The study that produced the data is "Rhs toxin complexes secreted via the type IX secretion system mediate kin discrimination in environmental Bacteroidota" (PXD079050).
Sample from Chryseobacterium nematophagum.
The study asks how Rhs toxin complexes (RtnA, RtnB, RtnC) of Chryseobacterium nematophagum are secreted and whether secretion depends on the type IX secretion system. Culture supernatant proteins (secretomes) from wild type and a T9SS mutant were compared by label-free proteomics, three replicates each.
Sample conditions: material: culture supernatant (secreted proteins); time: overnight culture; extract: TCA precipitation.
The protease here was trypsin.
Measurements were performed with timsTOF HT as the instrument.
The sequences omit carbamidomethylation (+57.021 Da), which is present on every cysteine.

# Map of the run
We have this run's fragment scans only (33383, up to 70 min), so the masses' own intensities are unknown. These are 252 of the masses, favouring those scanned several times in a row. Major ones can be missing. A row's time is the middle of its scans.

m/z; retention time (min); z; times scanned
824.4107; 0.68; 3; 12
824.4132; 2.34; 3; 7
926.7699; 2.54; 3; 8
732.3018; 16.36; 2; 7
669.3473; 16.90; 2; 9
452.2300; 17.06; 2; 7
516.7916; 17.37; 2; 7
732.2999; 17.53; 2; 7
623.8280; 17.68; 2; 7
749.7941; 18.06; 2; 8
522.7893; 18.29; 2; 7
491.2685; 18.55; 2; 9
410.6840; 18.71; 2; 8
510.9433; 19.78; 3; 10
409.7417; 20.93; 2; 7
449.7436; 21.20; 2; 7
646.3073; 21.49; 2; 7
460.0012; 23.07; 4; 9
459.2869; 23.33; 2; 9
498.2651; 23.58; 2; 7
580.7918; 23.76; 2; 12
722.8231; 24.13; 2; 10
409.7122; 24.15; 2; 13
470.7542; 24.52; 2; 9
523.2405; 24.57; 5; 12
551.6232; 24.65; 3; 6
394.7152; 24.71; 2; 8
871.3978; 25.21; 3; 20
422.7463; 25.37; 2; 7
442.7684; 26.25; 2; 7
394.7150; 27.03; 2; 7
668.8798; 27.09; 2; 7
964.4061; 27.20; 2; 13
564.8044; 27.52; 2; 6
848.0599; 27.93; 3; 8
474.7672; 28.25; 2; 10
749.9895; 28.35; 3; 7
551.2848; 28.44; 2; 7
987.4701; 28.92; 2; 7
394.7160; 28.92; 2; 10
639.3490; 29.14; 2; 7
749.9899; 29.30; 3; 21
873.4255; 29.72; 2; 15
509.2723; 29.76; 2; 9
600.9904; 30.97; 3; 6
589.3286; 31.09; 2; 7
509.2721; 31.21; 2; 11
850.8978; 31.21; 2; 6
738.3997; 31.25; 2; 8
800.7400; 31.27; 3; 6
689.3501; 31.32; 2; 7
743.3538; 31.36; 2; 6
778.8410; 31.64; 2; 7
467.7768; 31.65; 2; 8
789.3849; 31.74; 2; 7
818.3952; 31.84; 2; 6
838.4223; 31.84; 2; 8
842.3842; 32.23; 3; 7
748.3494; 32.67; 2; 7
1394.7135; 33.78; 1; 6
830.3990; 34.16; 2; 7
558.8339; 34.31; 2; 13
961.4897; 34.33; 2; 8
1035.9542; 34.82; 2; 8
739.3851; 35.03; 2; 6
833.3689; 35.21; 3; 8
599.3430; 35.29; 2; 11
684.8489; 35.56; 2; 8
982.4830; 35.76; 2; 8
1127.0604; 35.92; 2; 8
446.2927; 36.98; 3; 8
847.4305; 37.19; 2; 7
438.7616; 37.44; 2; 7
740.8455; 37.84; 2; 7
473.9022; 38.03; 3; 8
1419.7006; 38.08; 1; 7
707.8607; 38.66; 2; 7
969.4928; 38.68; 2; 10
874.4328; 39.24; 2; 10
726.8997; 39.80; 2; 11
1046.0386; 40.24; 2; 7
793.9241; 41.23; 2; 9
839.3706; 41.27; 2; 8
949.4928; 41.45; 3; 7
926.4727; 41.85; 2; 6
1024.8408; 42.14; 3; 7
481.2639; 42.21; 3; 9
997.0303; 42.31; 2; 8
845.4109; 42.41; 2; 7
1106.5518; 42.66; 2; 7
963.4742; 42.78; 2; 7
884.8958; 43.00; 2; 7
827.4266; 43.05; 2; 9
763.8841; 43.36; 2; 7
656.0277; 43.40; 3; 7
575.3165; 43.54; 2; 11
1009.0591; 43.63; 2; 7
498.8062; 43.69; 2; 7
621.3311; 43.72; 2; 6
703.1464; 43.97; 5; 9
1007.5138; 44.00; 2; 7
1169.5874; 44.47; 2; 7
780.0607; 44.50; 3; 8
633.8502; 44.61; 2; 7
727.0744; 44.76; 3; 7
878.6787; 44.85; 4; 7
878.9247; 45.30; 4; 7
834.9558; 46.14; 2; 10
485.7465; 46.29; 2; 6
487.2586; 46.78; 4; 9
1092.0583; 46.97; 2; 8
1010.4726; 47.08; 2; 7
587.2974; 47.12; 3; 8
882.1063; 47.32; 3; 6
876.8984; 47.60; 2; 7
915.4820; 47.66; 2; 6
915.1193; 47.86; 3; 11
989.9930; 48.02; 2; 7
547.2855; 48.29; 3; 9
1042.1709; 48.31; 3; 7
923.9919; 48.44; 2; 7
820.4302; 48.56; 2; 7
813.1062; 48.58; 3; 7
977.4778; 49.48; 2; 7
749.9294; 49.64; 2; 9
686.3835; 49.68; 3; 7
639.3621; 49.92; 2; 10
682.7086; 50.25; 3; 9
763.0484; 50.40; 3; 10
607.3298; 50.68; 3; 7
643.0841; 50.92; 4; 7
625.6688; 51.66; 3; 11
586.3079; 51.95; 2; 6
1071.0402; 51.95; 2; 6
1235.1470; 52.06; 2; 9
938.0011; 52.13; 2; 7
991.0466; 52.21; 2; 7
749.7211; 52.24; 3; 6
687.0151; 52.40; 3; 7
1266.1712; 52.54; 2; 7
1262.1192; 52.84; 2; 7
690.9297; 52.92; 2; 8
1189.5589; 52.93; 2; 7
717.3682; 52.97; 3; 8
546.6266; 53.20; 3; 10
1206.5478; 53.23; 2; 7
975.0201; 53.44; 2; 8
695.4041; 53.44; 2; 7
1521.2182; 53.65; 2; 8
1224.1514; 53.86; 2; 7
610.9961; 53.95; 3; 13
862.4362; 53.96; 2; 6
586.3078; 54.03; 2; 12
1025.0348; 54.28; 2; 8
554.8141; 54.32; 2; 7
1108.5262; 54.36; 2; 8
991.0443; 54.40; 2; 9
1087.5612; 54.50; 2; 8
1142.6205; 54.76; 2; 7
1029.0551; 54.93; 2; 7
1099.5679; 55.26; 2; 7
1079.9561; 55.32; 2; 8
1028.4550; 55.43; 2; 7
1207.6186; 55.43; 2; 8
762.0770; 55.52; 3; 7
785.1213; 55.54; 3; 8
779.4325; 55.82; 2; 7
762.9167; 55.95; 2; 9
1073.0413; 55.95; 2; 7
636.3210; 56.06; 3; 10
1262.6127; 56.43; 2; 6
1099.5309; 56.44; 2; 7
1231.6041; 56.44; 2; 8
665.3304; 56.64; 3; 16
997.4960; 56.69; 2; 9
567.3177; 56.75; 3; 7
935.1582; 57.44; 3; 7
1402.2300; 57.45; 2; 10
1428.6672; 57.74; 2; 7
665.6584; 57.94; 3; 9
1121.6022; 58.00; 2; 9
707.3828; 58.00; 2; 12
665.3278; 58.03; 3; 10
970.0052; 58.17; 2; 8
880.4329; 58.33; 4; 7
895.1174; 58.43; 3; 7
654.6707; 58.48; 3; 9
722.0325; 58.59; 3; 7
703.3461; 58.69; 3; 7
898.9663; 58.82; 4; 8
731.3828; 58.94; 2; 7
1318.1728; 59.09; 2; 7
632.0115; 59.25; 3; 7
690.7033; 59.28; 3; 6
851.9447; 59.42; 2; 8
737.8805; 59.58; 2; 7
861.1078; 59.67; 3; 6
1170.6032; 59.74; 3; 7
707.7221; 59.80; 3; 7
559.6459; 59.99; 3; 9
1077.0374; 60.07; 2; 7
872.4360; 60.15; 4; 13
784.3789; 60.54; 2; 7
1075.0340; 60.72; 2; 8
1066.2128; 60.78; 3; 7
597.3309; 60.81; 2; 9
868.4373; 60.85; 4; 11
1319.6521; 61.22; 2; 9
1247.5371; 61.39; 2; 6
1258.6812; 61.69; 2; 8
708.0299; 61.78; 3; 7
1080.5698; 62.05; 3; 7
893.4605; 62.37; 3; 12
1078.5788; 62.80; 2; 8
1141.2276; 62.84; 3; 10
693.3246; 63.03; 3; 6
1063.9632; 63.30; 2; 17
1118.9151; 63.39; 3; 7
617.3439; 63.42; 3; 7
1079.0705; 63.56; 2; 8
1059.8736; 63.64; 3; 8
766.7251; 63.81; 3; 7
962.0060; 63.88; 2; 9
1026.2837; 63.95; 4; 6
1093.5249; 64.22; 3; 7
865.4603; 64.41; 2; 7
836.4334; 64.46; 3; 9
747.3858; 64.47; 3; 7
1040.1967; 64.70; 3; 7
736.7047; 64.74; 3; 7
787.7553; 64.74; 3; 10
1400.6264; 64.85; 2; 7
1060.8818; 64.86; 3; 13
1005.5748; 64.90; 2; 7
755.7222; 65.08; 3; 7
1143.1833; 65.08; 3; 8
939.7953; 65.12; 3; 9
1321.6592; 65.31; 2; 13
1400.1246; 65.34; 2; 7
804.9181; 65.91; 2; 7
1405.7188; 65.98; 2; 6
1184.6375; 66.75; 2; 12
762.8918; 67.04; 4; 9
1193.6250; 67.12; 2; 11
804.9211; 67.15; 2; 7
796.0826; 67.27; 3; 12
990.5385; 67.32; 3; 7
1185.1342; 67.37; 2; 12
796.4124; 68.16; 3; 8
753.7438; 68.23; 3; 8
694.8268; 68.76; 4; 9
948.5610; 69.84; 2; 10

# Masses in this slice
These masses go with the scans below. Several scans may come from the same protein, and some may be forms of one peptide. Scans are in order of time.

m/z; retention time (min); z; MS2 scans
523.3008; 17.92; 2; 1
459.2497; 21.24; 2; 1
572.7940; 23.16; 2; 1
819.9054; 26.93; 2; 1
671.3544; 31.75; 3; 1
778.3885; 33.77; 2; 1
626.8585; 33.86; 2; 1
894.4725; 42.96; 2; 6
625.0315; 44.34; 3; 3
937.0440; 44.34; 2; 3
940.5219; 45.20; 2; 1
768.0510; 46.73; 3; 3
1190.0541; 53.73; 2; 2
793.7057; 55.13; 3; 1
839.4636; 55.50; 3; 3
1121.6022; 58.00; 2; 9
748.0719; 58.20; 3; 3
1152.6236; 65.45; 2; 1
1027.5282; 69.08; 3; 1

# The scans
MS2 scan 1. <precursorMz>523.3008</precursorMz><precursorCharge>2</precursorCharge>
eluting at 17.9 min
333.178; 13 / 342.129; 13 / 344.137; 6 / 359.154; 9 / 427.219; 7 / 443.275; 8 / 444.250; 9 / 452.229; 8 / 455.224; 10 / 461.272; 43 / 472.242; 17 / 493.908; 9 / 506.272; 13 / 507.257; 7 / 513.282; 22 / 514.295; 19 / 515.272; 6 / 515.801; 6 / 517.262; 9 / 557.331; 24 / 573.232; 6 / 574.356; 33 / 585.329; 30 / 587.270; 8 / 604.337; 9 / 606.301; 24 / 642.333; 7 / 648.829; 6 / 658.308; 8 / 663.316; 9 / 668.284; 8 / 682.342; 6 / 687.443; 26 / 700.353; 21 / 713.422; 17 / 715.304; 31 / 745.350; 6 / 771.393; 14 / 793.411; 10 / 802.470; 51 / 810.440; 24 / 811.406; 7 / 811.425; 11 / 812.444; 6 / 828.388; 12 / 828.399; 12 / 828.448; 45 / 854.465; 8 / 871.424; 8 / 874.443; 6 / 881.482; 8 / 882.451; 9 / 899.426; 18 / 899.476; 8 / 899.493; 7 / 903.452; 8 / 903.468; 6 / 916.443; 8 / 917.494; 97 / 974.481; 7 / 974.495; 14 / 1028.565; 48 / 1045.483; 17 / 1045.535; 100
First choice: KDDLIKDAK (secure)
Ion assignments: 333.18: y3; 461.27: y4; 574.36: y5; 687.44: y6; 802.47: y7; 917.49: y8; 359.15: b3; 472.24: b4; 585.33: b5; 713.42: b6; 828.45: b7; 899.48: b8; 444.25: y4-NH3; 557.33: y5-NH3; 342.13: b3-NH3; 810.44: b7-H2O; 811.43: b7-NH3; 881.48: b8-H2O; 882.45: b8-NH3; 514.30: parent-H2O²⁺

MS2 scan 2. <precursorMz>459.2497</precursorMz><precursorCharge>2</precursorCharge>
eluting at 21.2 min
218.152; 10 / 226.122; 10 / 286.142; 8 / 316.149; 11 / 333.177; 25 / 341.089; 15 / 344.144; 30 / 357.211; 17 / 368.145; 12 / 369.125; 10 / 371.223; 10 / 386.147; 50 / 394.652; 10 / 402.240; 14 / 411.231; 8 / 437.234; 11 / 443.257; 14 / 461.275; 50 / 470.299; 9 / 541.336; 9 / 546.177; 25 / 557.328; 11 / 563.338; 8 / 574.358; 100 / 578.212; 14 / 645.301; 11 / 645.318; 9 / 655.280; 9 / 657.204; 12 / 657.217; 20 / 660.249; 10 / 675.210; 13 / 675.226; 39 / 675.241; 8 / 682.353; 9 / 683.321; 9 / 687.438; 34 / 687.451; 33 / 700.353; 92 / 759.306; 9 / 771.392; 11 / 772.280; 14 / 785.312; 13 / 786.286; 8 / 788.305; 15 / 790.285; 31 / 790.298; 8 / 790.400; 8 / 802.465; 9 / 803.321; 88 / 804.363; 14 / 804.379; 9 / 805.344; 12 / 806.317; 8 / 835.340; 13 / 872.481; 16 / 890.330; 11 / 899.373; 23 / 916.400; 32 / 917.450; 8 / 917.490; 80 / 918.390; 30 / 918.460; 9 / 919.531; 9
Relative to scan 1, the neutral mass is about 128.10 Da lighter. Recurring here: scan 1's y3, y4, y5, y6 and y7. Shifted by that mass: scan 1's b4 to 344.14 (b3 here), b7 to 700.35 (b6 here), b8 to 771.39 (b7 here).
First choice: DDLIKDAK (secure)
Ion assignments: 218.15: y2; 333.18: y3; 461.28: y4; 574.36: y5; 687.44: y6; 802.47: y7; 344.14: b3; 700.35: b6; 771.39: b7; 443.26: y4-H2O; 557.33: y5-NH3; 682.35: b6-H2O; 683.32: b6-NH3; 316.15: a3; 917.49: parent; 470.30: internal DLIK

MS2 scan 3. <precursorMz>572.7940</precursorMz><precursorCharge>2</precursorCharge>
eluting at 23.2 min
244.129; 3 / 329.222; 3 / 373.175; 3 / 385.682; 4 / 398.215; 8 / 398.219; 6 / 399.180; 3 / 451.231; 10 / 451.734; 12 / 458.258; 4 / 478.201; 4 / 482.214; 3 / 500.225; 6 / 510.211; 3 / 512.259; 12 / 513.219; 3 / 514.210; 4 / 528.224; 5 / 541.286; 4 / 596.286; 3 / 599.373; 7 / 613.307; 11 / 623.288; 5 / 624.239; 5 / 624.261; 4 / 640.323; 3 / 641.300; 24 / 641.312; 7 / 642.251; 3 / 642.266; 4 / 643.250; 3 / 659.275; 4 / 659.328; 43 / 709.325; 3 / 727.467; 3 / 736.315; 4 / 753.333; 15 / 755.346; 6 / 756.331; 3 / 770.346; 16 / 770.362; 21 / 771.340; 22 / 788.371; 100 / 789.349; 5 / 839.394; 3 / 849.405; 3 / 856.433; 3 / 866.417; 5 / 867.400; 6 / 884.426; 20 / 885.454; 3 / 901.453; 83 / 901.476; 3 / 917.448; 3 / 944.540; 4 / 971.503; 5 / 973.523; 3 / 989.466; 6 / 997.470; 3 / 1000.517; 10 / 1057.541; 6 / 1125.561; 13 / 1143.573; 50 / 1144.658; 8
First choice: SGVIEFNHNK (secure)
Ion assignments: 398.22: y3; 512.26: y4; 659.33: y5; 788.37: y6; 901.45: y7; 451.23: y7²⁺; 1000.52: y8; 1057.54: y9; 244.13: b3; 884.43: b8; 770.36: y6-H2O; 771.34: y6-NH3; 385.68: y6-H2O²⁺; 866.42: b8-H2O; 867.40: b8-NH3; 856.43: a8; 399.18: internal FNH; 513.22: internal FNHN; 528.22: internal EFNH

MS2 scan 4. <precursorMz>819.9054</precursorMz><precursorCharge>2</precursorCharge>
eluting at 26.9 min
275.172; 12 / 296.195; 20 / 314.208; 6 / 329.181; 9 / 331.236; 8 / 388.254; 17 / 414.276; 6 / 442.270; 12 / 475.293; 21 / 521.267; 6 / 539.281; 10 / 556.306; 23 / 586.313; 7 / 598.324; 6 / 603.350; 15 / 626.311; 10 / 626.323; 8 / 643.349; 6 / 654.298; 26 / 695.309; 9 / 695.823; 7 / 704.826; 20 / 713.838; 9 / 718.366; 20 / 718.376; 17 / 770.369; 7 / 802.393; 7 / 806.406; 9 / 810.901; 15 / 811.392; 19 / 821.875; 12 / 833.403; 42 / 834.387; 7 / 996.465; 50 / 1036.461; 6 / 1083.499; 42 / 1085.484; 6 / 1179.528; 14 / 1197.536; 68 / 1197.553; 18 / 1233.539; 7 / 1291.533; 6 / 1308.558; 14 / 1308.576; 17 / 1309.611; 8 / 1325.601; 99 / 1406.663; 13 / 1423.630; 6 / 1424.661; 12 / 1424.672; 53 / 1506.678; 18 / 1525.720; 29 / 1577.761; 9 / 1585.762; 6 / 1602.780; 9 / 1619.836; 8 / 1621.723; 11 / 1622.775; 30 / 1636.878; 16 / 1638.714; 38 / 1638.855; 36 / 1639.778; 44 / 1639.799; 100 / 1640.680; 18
First choice: ITVQNSYDDQSIQK (secure)
Ion assignments: 275.17: y2; 388.25: y3; 475.29: y4; 603.35: y5; 718.38: y6; 833.40: y7; 996.47: y8; 1083.50: y9; 1197.54: y10; 1325.60: y11; 1424.66: y12; 1525.72: y13; 314.21: b3; 442.27: b4; 556.31: b5; 643.35: b6; 806.41: b7; 1036.46: b9; 1179.53: y10-H2O; 1308.58: y11-NH3; 654.30: y11-H2O²⁺; 1406.66: y12-H2O; 296.20: b3-H2O; 539.28: b5-NH3; 626.31: b6-NH3; 1233.54: b11-H2O; 810.90: parent-H2O²⁺; 811.39: parent-NH3²⁺; 329.18: internal TVQ

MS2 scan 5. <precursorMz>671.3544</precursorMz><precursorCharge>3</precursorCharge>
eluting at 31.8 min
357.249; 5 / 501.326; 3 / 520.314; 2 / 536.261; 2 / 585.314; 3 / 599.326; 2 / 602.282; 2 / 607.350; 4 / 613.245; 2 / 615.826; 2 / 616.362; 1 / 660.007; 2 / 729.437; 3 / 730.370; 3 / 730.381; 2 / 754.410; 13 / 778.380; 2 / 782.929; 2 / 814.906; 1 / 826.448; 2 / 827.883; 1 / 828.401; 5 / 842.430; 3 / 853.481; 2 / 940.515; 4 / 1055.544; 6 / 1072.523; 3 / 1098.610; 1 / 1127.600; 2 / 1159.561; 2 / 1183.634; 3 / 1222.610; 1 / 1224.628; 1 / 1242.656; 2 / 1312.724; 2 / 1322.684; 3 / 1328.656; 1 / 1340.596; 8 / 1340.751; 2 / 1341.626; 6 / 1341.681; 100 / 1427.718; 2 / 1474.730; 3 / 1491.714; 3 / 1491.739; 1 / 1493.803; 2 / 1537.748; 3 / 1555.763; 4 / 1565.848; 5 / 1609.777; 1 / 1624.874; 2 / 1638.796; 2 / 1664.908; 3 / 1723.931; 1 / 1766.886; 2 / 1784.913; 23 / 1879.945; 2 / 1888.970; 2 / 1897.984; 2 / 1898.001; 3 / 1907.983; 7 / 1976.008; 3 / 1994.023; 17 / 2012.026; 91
First choice: NLTKENEKDSVFSYPIK (secure)
Ion assignments: 357.25: y3; 520.31: y4; 607.35: y5; 754.41: y6; 853.48: y7; 940.52: y8; 1055.54: y9; 1183.63: y10; 1555.76: y13; 778.38: y13²⁺; 842.43: y14²⁺; 1784.91: y15; 1897.98: y16; 1072.52: b9; 1159.56: b10; 828.40: b14²⁺; 1537.75: y13-H2O; 1766.89: y15-H2O; 1879.95: y16-H2O; 1474.73: b13-H2O; 2012.03: parent

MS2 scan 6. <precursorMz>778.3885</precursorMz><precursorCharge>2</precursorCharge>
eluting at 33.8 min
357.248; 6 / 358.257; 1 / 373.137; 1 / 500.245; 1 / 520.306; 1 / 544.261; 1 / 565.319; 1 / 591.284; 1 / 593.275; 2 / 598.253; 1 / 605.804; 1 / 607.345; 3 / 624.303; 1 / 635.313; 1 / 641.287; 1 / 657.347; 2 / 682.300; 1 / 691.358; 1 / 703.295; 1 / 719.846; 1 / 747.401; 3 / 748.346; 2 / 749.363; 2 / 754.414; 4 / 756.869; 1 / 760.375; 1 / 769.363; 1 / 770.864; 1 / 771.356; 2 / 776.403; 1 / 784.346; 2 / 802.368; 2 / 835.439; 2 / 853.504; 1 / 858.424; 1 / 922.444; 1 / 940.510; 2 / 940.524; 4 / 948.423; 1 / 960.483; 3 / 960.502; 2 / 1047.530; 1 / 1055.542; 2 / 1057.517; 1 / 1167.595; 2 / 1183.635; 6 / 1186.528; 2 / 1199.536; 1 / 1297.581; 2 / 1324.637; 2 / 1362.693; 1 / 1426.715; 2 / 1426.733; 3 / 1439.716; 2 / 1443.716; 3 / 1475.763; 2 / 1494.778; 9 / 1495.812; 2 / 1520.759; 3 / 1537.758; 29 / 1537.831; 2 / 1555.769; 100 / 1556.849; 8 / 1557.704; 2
Relative to scan 5, the neutral mass is about 456.28 Da lighter. Recurring here: scan 5's y3, y4, y5, y6, y8, y9 and y10. Shifted by that mass: that scan's b10 to 703.30 (b6 here).
First choice: ENEKDSVFSYPIK (probable)
Ion assignments: 357.25: y3; 520.31: y4; 607.35: y5; 754.41: y6; 940.51: y8; 1055.54: y9; 1183.64: y10; 1426.72: y12; 373.14: b3; 703.30: b6; 802.37: b7; 1199.54: b10; 598.25: b5-H2O; 784.35: b7-H2O; 1555.77: parent

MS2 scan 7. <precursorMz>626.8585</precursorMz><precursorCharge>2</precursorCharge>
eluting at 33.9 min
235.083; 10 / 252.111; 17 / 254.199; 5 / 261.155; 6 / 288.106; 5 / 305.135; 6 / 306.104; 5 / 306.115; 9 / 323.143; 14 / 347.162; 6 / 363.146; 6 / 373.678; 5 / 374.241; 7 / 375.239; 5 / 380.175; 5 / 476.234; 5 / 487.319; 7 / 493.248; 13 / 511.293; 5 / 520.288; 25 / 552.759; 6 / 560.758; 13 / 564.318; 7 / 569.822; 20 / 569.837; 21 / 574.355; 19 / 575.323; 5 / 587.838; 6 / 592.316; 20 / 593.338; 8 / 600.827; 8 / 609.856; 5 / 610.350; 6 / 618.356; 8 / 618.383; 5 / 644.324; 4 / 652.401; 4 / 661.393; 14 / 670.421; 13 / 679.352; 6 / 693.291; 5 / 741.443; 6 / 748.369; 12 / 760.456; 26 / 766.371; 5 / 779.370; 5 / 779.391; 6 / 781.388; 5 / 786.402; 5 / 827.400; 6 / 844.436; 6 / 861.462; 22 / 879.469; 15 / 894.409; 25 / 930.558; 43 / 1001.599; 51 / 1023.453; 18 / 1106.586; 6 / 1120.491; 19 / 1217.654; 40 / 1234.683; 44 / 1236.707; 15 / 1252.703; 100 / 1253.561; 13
First choice: NHAGIVSSLIGGK (secure)
Ion assignments: 261.16: y3; 374.24: y4; 487.32: y5; 574.36: y6; 661.39: y7; 760.46: y8; 930.56: y10; 1001.60: y11; 569.84: y12²⁺; 252.11: b2; 323.14: b3; 380.18: b4; 493.25: b5; 592.32: b6; 679.35: b7; 766.37: b8; 879.47: b9; 1106.59: b12; 235.08: b2-NH3; 305.14: b3-H2O; 306.12: b3-NH3; 363.15: b4-NH3; 476.23: b5-NH3; 748.37: b8-H2O; 861.46: b9-H2O; 1252.70: parent

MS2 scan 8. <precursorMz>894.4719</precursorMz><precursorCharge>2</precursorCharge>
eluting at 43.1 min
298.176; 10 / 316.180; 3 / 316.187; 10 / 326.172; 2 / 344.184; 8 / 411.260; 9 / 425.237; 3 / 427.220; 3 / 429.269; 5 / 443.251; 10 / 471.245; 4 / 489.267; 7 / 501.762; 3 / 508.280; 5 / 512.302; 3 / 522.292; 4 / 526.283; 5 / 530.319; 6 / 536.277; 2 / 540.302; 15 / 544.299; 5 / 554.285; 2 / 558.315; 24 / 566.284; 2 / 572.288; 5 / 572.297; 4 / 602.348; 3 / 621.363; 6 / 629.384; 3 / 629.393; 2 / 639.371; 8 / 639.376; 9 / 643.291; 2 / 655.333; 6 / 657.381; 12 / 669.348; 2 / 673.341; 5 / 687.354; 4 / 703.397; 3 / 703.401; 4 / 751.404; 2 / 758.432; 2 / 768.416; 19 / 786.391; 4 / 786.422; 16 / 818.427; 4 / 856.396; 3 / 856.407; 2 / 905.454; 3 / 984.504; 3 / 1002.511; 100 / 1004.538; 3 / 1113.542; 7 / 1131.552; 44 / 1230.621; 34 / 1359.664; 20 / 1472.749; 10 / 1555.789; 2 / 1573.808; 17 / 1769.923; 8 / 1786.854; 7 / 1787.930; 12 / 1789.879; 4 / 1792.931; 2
First choice: no peptide assigned

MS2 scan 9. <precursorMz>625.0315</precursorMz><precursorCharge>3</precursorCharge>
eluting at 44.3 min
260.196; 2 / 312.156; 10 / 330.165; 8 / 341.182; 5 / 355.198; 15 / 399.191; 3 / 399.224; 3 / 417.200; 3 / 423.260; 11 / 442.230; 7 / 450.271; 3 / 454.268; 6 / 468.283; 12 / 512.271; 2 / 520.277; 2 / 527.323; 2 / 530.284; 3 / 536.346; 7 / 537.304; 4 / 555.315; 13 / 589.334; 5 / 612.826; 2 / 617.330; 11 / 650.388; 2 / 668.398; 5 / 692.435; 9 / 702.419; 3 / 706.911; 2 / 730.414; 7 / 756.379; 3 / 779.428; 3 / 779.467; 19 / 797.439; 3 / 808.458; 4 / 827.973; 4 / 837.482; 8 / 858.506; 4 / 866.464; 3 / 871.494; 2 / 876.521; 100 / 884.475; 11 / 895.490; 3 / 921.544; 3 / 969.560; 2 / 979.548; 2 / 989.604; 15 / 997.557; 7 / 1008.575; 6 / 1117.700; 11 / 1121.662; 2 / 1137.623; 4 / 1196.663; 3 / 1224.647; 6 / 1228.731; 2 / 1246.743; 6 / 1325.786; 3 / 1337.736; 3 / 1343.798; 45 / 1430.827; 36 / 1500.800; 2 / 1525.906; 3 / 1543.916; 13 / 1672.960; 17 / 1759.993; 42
First choice: LSELSPEKLPSGVIYIK (secure)
Ion assignments: 260.20: y2; 423.26: y3; 536.35: y4; 692.44: y6; 779.47: y7; 876.52: y8; 989.60: y9; 1117.70: y10; 1246.74: y11; 1343.80: y12; 1430.83: y13; 1543.92: y14; 1672.96: y15; 1759.99: y16; 330.17: b3; 530.28: b5; 756.38: b7; 884.48: b8; 997.56: b9; 1337.74: b13; 858.51: y8-H2O; 1228.73: y11-H2O; 1325.79: y12-H2O; 706.91: y13-H2O²⁺; 1525.91: y14-H2O; 827.97: y15-H2O²⁺; 871.49: y16-H2O²⁺; 312.16: b3-H2O; 512.27: b5-H2O; 866.46: b8-H2O; 979.55: b9-H2O; 969.56: a9; 341.18: internal PSGV; 355.20: internal PEK; 417.20: internal SELS; 442.23: internal SPEK; 454.27: internal PSGVI; 468.28: internal PEKL; 617.33: internal PSGVIY

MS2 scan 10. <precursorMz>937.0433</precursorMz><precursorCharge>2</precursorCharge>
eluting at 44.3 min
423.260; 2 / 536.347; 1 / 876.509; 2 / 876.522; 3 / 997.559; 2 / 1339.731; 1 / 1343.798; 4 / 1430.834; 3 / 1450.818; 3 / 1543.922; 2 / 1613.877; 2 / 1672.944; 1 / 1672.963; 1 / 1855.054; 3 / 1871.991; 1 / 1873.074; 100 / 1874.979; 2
The same neutral mass as scan 9, in a different charge state and at about the same time. The peaks in common include scan 9's b9, y3, y4, y8, y12, y13, y14 and y15.
First choice: LSELSPEKLPSGVIYIK (secure)
Ion assignments: 423.26: y3; 536.35: y4; 876.52: y8; 1343.80: y12; 1430.83: y13; 1543.92: y14; 1672.94: y15; 997.56: b9; 1450.82: b14; 1613.88: b15; 1873.07: parent

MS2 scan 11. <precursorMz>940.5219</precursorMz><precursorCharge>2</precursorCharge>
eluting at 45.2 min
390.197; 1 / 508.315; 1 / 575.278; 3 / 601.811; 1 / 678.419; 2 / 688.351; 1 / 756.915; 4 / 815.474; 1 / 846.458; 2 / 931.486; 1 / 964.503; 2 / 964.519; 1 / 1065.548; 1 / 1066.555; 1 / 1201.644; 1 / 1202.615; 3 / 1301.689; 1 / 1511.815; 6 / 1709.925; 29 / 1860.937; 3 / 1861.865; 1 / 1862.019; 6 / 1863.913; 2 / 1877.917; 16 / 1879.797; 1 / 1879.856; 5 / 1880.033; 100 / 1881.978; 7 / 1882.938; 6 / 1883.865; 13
First choice: GIPTPLVHTYLISPESR (secure)
Ion assignments: 575.28: y5; 688.35: y6; 964.50: y8; 1065.55: y9; 1202.62: y10; 601.81: y10²⁺; 1301.69: y11; 1511.82: y13; 1709.93: y15; 678.42: b7; 815.47: b8; 846.46: y15-H2O²⁺; 1880.03: parent; 508.32: internal PTPLV; 1066.56: y9 M+1

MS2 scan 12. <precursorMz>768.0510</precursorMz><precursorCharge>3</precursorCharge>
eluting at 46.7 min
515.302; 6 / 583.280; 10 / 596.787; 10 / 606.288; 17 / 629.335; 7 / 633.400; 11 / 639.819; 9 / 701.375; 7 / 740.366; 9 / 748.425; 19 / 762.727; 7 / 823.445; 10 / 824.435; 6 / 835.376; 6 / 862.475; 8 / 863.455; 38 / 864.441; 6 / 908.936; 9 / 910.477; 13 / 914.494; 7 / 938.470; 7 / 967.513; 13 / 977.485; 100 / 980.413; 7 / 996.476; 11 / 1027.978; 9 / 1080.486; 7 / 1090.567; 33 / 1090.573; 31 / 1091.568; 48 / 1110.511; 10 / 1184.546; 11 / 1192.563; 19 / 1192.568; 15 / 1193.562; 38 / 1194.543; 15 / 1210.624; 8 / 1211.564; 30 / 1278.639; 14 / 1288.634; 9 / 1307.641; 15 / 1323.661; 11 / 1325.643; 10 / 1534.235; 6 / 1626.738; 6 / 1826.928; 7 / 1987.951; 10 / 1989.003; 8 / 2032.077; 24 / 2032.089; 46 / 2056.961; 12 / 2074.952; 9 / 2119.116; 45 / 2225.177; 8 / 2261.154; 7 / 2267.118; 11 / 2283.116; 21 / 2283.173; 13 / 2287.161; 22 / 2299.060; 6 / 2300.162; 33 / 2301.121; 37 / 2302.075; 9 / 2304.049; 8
First choice: unassigned

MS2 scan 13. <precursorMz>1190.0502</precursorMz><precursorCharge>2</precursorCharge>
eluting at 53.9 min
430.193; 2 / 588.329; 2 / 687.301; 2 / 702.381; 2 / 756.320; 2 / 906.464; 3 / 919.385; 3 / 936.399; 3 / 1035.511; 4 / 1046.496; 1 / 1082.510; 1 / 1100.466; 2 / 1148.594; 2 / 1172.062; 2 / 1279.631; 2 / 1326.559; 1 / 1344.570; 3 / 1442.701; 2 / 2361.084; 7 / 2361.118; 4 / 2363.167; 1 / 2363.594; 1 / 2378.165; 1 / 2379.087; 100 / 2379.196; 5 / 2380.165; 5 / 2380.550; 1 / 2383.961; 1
First choice: TDAAAQ(deam)QSYYMIEGFNEALQK (uncertain); TDAAAQQ(deam)SYYMIEGFNEALQK (uncertain)
The peaks do not settle the modification site.
Ion assignments for the leading candidate: 588.33: y5; 702.38: y6; 906.46: y8; 1035.51: y9; 1148.59: y10; 1279.63: y11; 1442.70: y12; 1046.50: y18²⁺; 430.19: b5; 687.30: b7; 1100.47: b10; 1344.57: b12; 756.32: b8-H2O; 919.39: b9-H2O; 1326.56: b12-H2O; 2379.09: parent

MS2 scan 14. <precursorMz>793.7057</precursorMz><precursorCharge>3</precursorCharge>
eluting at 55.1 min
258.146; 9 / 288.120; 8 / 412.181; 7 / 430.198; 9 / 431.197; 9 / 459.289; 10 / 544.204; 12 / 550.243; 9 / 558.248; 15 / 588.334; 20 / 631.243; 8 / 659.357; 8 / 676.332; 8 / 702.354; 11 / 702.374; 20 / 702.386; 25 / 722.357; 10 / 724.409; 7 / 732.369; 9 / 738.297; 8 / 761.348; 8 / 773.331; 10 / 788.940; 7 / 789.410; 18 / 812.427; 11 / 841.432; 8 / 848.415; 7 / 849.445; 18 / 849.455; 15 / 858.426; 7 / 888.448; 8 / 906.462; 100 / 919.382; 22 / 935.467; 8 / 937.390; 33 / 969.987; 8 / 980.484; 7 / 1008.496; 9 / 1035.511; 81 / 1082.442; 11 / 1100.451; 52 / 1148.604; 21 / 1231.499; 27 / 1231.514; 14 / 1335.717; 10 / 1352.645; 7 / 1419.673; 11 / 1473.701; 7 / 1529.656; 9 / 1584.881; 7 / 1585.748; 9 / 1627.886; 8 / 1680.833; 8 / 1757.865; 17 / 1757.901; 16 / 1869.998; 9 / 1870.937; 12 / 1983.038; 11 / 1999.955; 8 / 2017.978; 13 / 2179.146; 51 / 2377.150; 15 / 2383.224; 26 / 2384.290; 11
First choice: TDAAAQQ(deam)SYYMIEGFNEALQK (probable)
Ion assignments: 459.29: y4; 588.33: y5; 702.37: y6; 849.45: y7; 906.46: y8; 1035.51: y9; 1148.60: y10; 288.12: b3; 430.20: b5; 558.25: b6; 937.39: b9; 1100.45: b10; 1231.50: b11; 258.15: y2-NH3; 888.45: y8-H2O; 412.18: b5-H2O; 919.38: b9-H2O; 1082.44: b10-H2O; 431.20: internal MIEG

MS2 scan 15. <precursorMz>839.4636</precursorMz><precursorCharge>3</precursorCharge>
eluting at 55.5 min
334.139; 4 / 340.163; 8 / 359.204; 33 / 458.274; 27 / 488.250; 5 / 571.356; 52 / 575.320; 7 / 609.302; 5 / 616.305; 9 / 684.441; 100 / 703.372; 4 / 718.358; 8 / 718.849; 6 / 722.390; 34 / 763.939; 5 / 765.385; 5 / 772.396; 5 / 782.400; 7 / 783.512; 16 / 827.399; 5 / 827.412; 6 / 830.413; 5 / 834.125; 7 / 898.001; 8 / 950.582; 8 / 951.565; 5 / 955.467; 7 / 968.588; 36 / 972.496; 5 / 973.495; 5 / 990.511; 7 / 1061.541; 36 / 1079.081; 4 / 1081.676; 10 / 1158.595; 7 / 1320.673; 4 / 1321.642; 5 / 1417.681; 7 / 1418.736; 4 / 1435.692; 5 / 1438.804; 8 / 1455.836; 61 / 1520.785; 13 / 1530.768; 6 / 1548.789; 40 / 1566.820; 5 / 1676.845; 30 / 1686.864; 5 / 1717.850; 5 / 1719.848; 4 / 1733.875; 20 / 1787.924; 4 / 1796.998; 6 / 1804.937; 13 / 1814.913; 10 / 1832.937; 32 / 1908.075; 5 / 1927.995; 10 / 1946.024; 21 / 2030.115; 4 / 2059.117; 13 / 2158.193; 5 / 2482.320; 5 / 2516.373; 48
First choice: FKAFDLPNGAPYNLQGVIIVPSR (secure)
Ion assignments: 359.20: y3; 458.27: y4; 571.36: y5; 684.44: y6; 783.51: y7; 968.59: y9; 1081.68: y10; 1455.84: y13; 763.94: y14²⁺; 898.00: y17²⁺; 1908.08: y18; 609.30: b5; 722.39: b6; 990.51: b9; 1061.54: b10; 1158.60: b11; 1435.69: b13; 718.36: b13²⁺; 1548.79: b14; 1676.85: b15; 1733.88: b16; 1832.94: b17; 1946.02: b18; 2059.12: b19; 2158.19: b20; 950.58: y9-H2O; 951.57: y9-NH3; 1438.80: y13-NH3; 972.50: b9-H2O; 1417.68: b13-H2O; 1530.77: b14-H2O; 830.41: b15-NH3²⁺; 1814.91: b17-H2O; 1928.00: b18-H2O; 1520.79: a14; 1804.94: a17; 2516.37: parent; 334.14: internal AFD; 340.16: internal PNGA; 488.25: internal PYNL; 973.50: b9-H2O M+1

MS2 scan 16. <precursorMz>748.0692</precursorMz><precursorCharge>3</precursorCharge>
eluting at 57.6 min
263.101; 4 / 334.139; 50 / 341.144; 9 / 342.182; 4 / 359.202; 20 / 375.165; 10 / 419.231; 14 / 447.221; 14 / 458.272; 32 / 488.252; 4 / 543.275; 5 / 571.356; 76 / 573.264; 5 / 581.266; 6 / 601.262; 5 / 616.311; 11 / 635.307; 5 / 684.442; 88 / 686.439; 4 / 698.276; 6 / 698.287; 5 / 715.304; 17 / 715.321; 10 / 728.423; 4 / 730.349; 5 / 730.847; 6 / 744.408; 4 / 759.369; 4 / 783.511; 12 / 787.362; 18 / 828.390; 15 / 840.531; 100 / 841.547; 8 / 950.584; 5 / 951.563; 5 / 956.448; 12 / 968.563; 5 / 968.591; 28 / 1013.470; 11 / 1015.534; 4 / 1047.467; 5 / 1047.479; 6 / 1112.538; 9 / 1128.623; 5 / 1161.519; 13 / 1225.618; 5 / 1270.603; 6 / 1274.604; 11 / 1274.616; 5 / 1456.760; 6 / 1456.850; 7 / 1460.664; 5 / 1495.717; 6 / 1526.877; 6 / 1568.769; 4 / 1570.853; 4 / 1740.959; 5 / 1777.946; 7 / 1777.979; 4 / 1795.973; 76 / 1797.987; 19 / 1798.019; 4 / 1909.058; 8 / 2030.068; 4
Relative to scan 15, this peptide measures about 274.18 Da lighter. Recurring here: that scan's y3, y4, y5, y6, y7 and y9. Moved by the same mass: that scan's b10 to 787.36 (b8 here), b13 to 1161.52 (b11 here), b14 to 1274.60 (b12 here).
First choice: AFDLPN(deam)GAPYNLQGVIIVPSR (probable)
Ion assignments: 359.20: y3; 458.27: y4; 571.36: y5; 684.44: y6; 783.51: y7; 840.53: y8; 968.59: y9; 728.42: y13²⁺; 1526.88: y14; 1795.97: y17; 1909.06: y18; 334.14: b3; 447.22: b4; 787.36: b8; 1047.48: b10; 1161.52: b11; 1274.60: b12; 342.18: y3-NH3; 950.58: y9-H2O; 951.56: y9-NH3; 1777.95: y17-H2O; 419.23: a4; 759.37: a8; 263.10: internal FD; 341.14: internal PN(deam)GA; 375.17: internal PYN; 488.25: internal PYNL; 601.26: internal PN(deam)GAPY; 616.31: internal PYNLQ

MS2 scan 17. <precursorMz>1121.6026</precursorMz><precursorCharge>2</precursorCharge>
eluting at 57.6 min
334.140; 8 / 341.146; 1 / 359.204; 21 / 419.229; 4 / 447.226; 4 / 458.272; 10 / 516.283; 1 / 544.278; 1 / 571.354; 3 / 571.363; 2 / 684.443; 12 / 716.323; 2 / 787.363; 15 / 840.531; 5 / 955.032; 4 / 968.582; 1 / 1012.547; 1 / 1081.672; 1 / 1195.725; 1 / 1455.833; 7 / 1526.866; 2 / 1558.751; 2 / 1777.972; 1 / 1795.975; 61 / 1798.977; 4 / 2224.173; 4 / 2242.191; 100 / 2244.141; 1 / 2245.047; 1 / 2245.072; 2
The same neutral mass as scan 16, in a different charge state and at about the same time. Recurring here: that scan's y3, y4, y5, y6, y8, y9, y14 and y17.
First choice: AFDLPN(deam)GAPYNLQGVIIVPSR (probable)
Ion assignments: 359.20: y3; 458.27: y4; 571.35: y5; 684.44: y6; 840.53: y8; 968.58: y9; 1081.67: y10; 1195.73: y11; 1455.83: y13; 1526.87: y14; 1795.98: y17; 955.03: y18²⁺; 1012.55: y19²⁺; 334.14: b3; 447.23: b4; 544.28: b5; 716.32: b7; 787.36: b8; 1558.75: b15; 1777.97: y17-H2O; 419.23: a4; 516.28: a5; 2242.19: parent; 341.15: internal PN(deam)GA

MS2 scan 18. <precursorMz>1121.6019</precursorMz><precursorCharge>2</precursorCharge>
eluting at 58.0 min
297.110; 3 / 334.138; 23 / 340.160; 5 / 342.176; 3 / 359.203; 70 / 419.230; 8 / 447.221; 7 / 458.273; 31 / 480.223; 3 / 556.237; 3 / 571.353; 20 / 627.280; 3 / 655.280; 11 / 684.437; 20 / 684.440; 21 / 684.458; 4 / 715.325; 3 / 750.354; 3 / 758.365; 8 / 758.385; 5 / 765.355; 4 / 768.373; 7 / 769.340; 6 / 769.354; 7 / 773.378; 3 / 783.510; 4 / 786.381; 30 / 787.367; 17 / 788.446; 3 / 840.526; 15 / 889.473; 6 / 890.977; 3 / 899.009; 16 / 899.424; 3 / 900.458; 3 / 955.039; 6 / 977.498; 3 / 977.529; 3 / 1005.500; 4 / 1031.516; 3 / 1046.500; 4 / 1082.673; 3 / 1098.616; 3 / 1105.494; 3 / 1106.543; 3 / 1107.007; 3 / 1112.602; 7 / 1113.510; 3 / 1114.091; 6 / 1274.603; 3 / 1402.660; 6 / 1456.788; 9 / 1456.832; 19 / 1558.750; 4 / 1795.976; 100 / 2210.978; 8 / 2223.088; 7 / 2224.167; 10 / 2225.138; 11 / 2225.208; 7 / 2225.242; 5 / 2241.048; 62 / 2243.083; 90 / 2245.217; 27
Same precursor as scan 17 and at about the same time. A modification may sit on another residue here, which would move the fragments between the two sites. Recurring here: that scan's b15, y3, y4, y5, y6, y8, y17 and y18²⁺.
First choice: AFDLPNGAPYNLQ(deam)GVIIVPSR (uncertain); AFDLPNGAPYN(deam)LQGVIIVPSR (outside chance)
The peaks do not settle the modification site.
Ion assignments for the leading candidate: 359.20: y3; 458.27: y4; 571.35: y5; 684.44: y6; 783.51: y7; 840.53: y8; 1082.67: y10; 1456.83: y13; 1795.98: y17; 955.04: y18²⁺; 334.14: b3; 447.22: b4; 786.38: b8; 1046.50: b10; 1402.66: b13; 1558.75: b15; 342.18: y3-NH3; 889.47: y17-H2O²⁺; 768.37: b8-H2O; 769.35: b8-NH3; 419.23: a4; 758.39: a8; 1112.60: parent-H2O²⁺; 340.16: internal PNGA

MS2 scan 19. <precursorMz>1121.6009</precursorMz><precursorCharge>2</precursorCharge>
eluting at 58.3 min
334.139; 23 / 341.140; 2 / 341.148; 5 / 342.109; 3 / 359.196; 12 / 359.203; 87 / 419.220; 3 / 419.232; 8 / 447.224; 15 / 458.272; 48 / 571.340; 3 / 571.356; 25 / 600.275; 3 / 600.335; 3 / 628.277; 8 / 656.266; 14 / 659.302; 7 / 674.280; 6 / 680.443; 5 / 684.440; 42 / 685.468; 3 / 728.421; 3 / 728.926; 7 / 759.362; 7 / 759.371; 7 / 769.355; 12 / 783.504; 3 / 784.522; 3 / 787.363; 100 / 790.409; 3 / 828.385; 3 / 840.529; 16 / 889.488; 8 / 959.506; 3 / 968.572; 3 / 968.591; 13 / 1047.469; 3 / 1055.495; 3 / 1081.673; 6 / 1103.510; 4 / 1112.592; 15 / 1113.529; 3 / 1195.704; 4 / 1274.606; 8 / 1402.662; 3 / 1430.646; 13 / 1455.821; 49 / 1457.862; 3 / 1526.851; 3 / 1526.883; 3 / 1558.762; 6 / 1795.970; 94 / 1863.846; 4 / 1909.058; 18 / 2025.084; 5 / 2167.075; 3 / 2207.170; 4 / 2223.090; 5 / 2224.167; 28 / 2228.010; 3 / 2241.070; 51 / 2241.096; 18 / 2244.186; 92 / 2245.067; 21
Same neutral mass as scan 16, at another charge. The peaks in common include scan 16's y5, y6, y7, y8, y9, y13²⁺, y17 and y18.
First choice: AFDLPN(deam)GAPYNLQGVIIVPSR (secure)
Ion assignments: 359.20: y3; 458.27: y4; 571.36: y5; 684.44: y6; 783.50: y7; 840.53: y8; 968.59: y9; 1081.67: y10; 1195.70: y11; 1455.82: y13; 728.42: y13²⁺; 1795.97: y17; 1909.06: y18; 334.14: b3; 447.22: b4; 659.30: b6; 787.36: b8; 1047.47: b10; 1274.61: b12; 1402.66: b13; 1558.76: b15; 889.49: y17-H2O²⁺; 769.36: b8-H2O; 759.37: a8; 1112.59: parent-H2O²⁺; 341.15: internal PN(deam)GA

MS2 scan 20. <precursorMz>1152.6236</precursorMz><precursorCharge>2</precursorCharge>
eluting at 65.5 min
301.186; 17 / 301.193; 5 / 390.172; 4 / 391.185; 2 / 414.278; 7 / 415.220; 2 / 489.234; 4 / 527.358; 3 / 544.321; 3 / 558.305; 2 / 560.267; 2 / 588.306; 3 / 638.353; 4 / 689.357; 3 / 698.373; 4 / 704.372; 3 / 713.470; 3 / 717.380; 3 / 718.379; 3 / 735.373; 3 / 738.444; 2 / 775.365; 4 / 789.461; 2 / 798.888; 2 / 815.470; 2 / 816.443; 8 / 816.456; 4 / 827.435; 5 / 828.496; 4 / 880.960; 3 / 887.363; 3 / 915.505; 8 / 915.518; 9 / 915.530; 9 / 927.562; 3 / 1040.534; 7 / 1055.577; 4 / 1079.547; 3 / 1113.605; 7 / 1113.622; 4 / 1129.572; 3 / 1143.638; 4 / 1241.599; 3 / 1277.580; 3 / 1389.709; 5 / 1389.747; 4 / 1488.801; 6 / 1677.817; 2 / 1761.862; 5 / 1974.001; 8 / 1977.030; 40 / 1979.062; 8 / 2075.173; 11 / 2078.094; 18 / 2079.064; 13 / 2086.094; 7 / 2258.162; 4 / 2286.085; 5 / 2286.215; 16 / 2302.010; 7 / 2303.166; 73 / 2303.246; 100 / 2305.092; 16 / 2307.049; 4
First choice: ILTPEYVVFEGEVDSVLLPGK (secure)
Ion assignments: 301.19: y3; 414.28: y4; 527.36: y5; 713.47: y7; 828.50: y8; 927.56: y9; 1113.62: y11; 1389.71: y13; 1488.80: y14; 1977.03: y18; 2078.09: y19; 717.38: b6; 816.46: b7; 915.52: b8; 1143.64: parent-H2O²⁺; 415.22: internal DSVL; 489.23: internal PEYV; 588.31: internal PEYVV; 735.37: internal PEYVVF

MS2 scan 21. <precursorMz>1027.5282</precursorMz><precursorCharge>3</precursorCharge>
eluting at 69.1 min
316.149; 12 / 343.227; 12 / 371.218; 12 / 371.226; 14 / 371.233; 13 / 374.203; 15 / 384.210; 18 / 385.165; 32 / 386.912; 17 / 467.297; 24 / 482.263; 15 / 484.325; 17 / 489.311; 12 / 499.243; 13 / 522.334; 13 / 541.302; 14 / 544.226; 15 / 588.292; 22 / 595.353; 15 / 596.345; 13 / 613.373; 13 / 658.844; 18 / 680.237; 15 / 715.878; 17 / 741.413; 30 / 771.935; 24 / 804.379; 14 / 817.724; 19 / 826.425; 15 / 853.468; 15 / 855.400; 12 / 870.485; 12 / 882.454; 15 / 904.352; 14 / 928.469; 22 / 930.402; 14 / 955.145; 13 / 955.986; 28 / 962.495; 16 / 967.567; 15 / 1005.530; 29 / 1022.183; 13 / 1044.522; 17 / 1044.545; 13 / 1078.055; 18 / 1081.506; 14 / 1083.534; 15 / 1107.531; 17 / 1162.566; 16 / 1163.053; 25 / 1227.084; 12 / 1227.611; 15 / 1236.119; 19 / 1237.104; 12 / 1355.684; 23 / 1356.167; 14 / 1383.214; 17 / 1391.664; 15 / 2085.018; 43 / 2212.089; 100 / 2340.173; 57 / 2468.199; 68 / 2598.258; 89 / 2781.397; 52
First choice: SIVALEQQGASSFFGELSFDIHDLLQTK (probable)
Ion assignments: 489.31: y4; 967.57: y8; 658.84: y11²⁺; 1078.06: y19²⁺; 2212.09: y20; 2340.17: y21; 2468.20: y22; 1355.68: y24²⁺; 2781.40: y25; 371.23: b4; 484.33: b5; 613.37: b6; 741.41: b7; 595.35: b6-H2O

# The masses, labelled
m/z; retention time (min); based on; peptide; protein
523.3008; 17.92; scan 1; KDDLIKDAK; Uncharacterized protein (A0A3M7LAF3)
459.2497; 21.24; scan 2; DDLIKDAK; Uncharacterized protein (A0A3M7LAF3)
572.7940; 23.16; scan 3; SGVIEFNHNK; F0F1 ATP synthase subunit epsilon (A0A3M7THW5)
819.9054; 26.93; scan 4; ITVQNSYDDQSIQK; Uncharacterized protein (A0A3M7LAF3)
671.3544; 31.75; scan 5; NLTKENEKDSVFSYPIK; F0F1 ATP synthase subunit epsilon (A0A3M7THW5)
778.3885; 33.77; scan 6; ENEKDSVFSYPIK; F0F1 ATP synthase subunit epsilon (A0A3M7THW5)
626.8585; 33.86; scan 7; NHAGIVSSLIGGK; F0F1 ATP synthase subunit epsilon (A0A3M7THW5)
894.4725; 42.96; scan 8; unassigned; -
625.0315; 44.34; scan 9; LSELSPEKLPSGVIYIK; Uncharacterized protein (A0A3M7LAF3)
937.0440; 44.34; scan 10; LSELSPEKLPSGVIYIK; Uncharacterized protein (A0A3M7LAF3)
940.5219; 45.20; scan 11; GIPTPLVHTYLISPESR; DUF853 family protein (A0A3M7LGJ4)
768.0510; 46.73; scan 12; unassigned; -
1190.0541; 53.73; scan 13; TDAAAQ(deam)QSYYMIEGFNEALQK (site uncertain); Uncharacterized protein (A0A3M7LAF3)
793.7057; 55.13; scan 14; TDAAAQQ(deam)SYYMIEGFNEALQK; Uncharacterized protein (A0A3M7LAF3)
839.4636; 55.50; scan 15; FKAFDLPNGAPYNLQGVIIVPSR; Uncharacterized protein (A0A3M7LAF3)
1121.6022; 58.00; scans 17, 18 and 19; AFDLPN(deam)GAPYNLQGVIIVPSR; Uncharacterized protein (A0A3M7LAF3)
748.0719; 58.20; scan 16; AFDLPN(deam)GAPYNLQGVIIVPSR; Uncharacterized protein (A0A3M7LAF3)
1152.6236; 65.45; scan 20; ILTPEYVVFEGEVDSVLLPGK; F0F1 ATP synthase subunit epsilon (A0A3M7THW5)
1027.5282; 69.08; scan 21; SIVALEQQGASSFFGELSFDIHDLLQTK; DUF853 family protein (A0A3M7LGJ4)

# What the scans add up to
- Scans 1, 2, 4, 9, 10, 13, 14, 15, 16, 17, 18 and 19: 7 peptides of Uncharacterized protein (D1632_15750, A0A3M7LAF3). These scans cover residues 33-46, 75-91 and 165-217 of its 251 residues.
- Scans 3, 5, 6, 7 and 20: 5 peptides of F0F1 ATP synthase subunit epsilon (D1631_11355, A0A3M7THW5). These scans cover residues 5-25, 34-46 and 61-87 of its 93 residues.
- Scans 11 and 21: 2 peptides of DUF853 family protein (D1632_01370, A0A3M7LGJ4). These scans cover residues 212-239 and 395-411 of its 508 residues.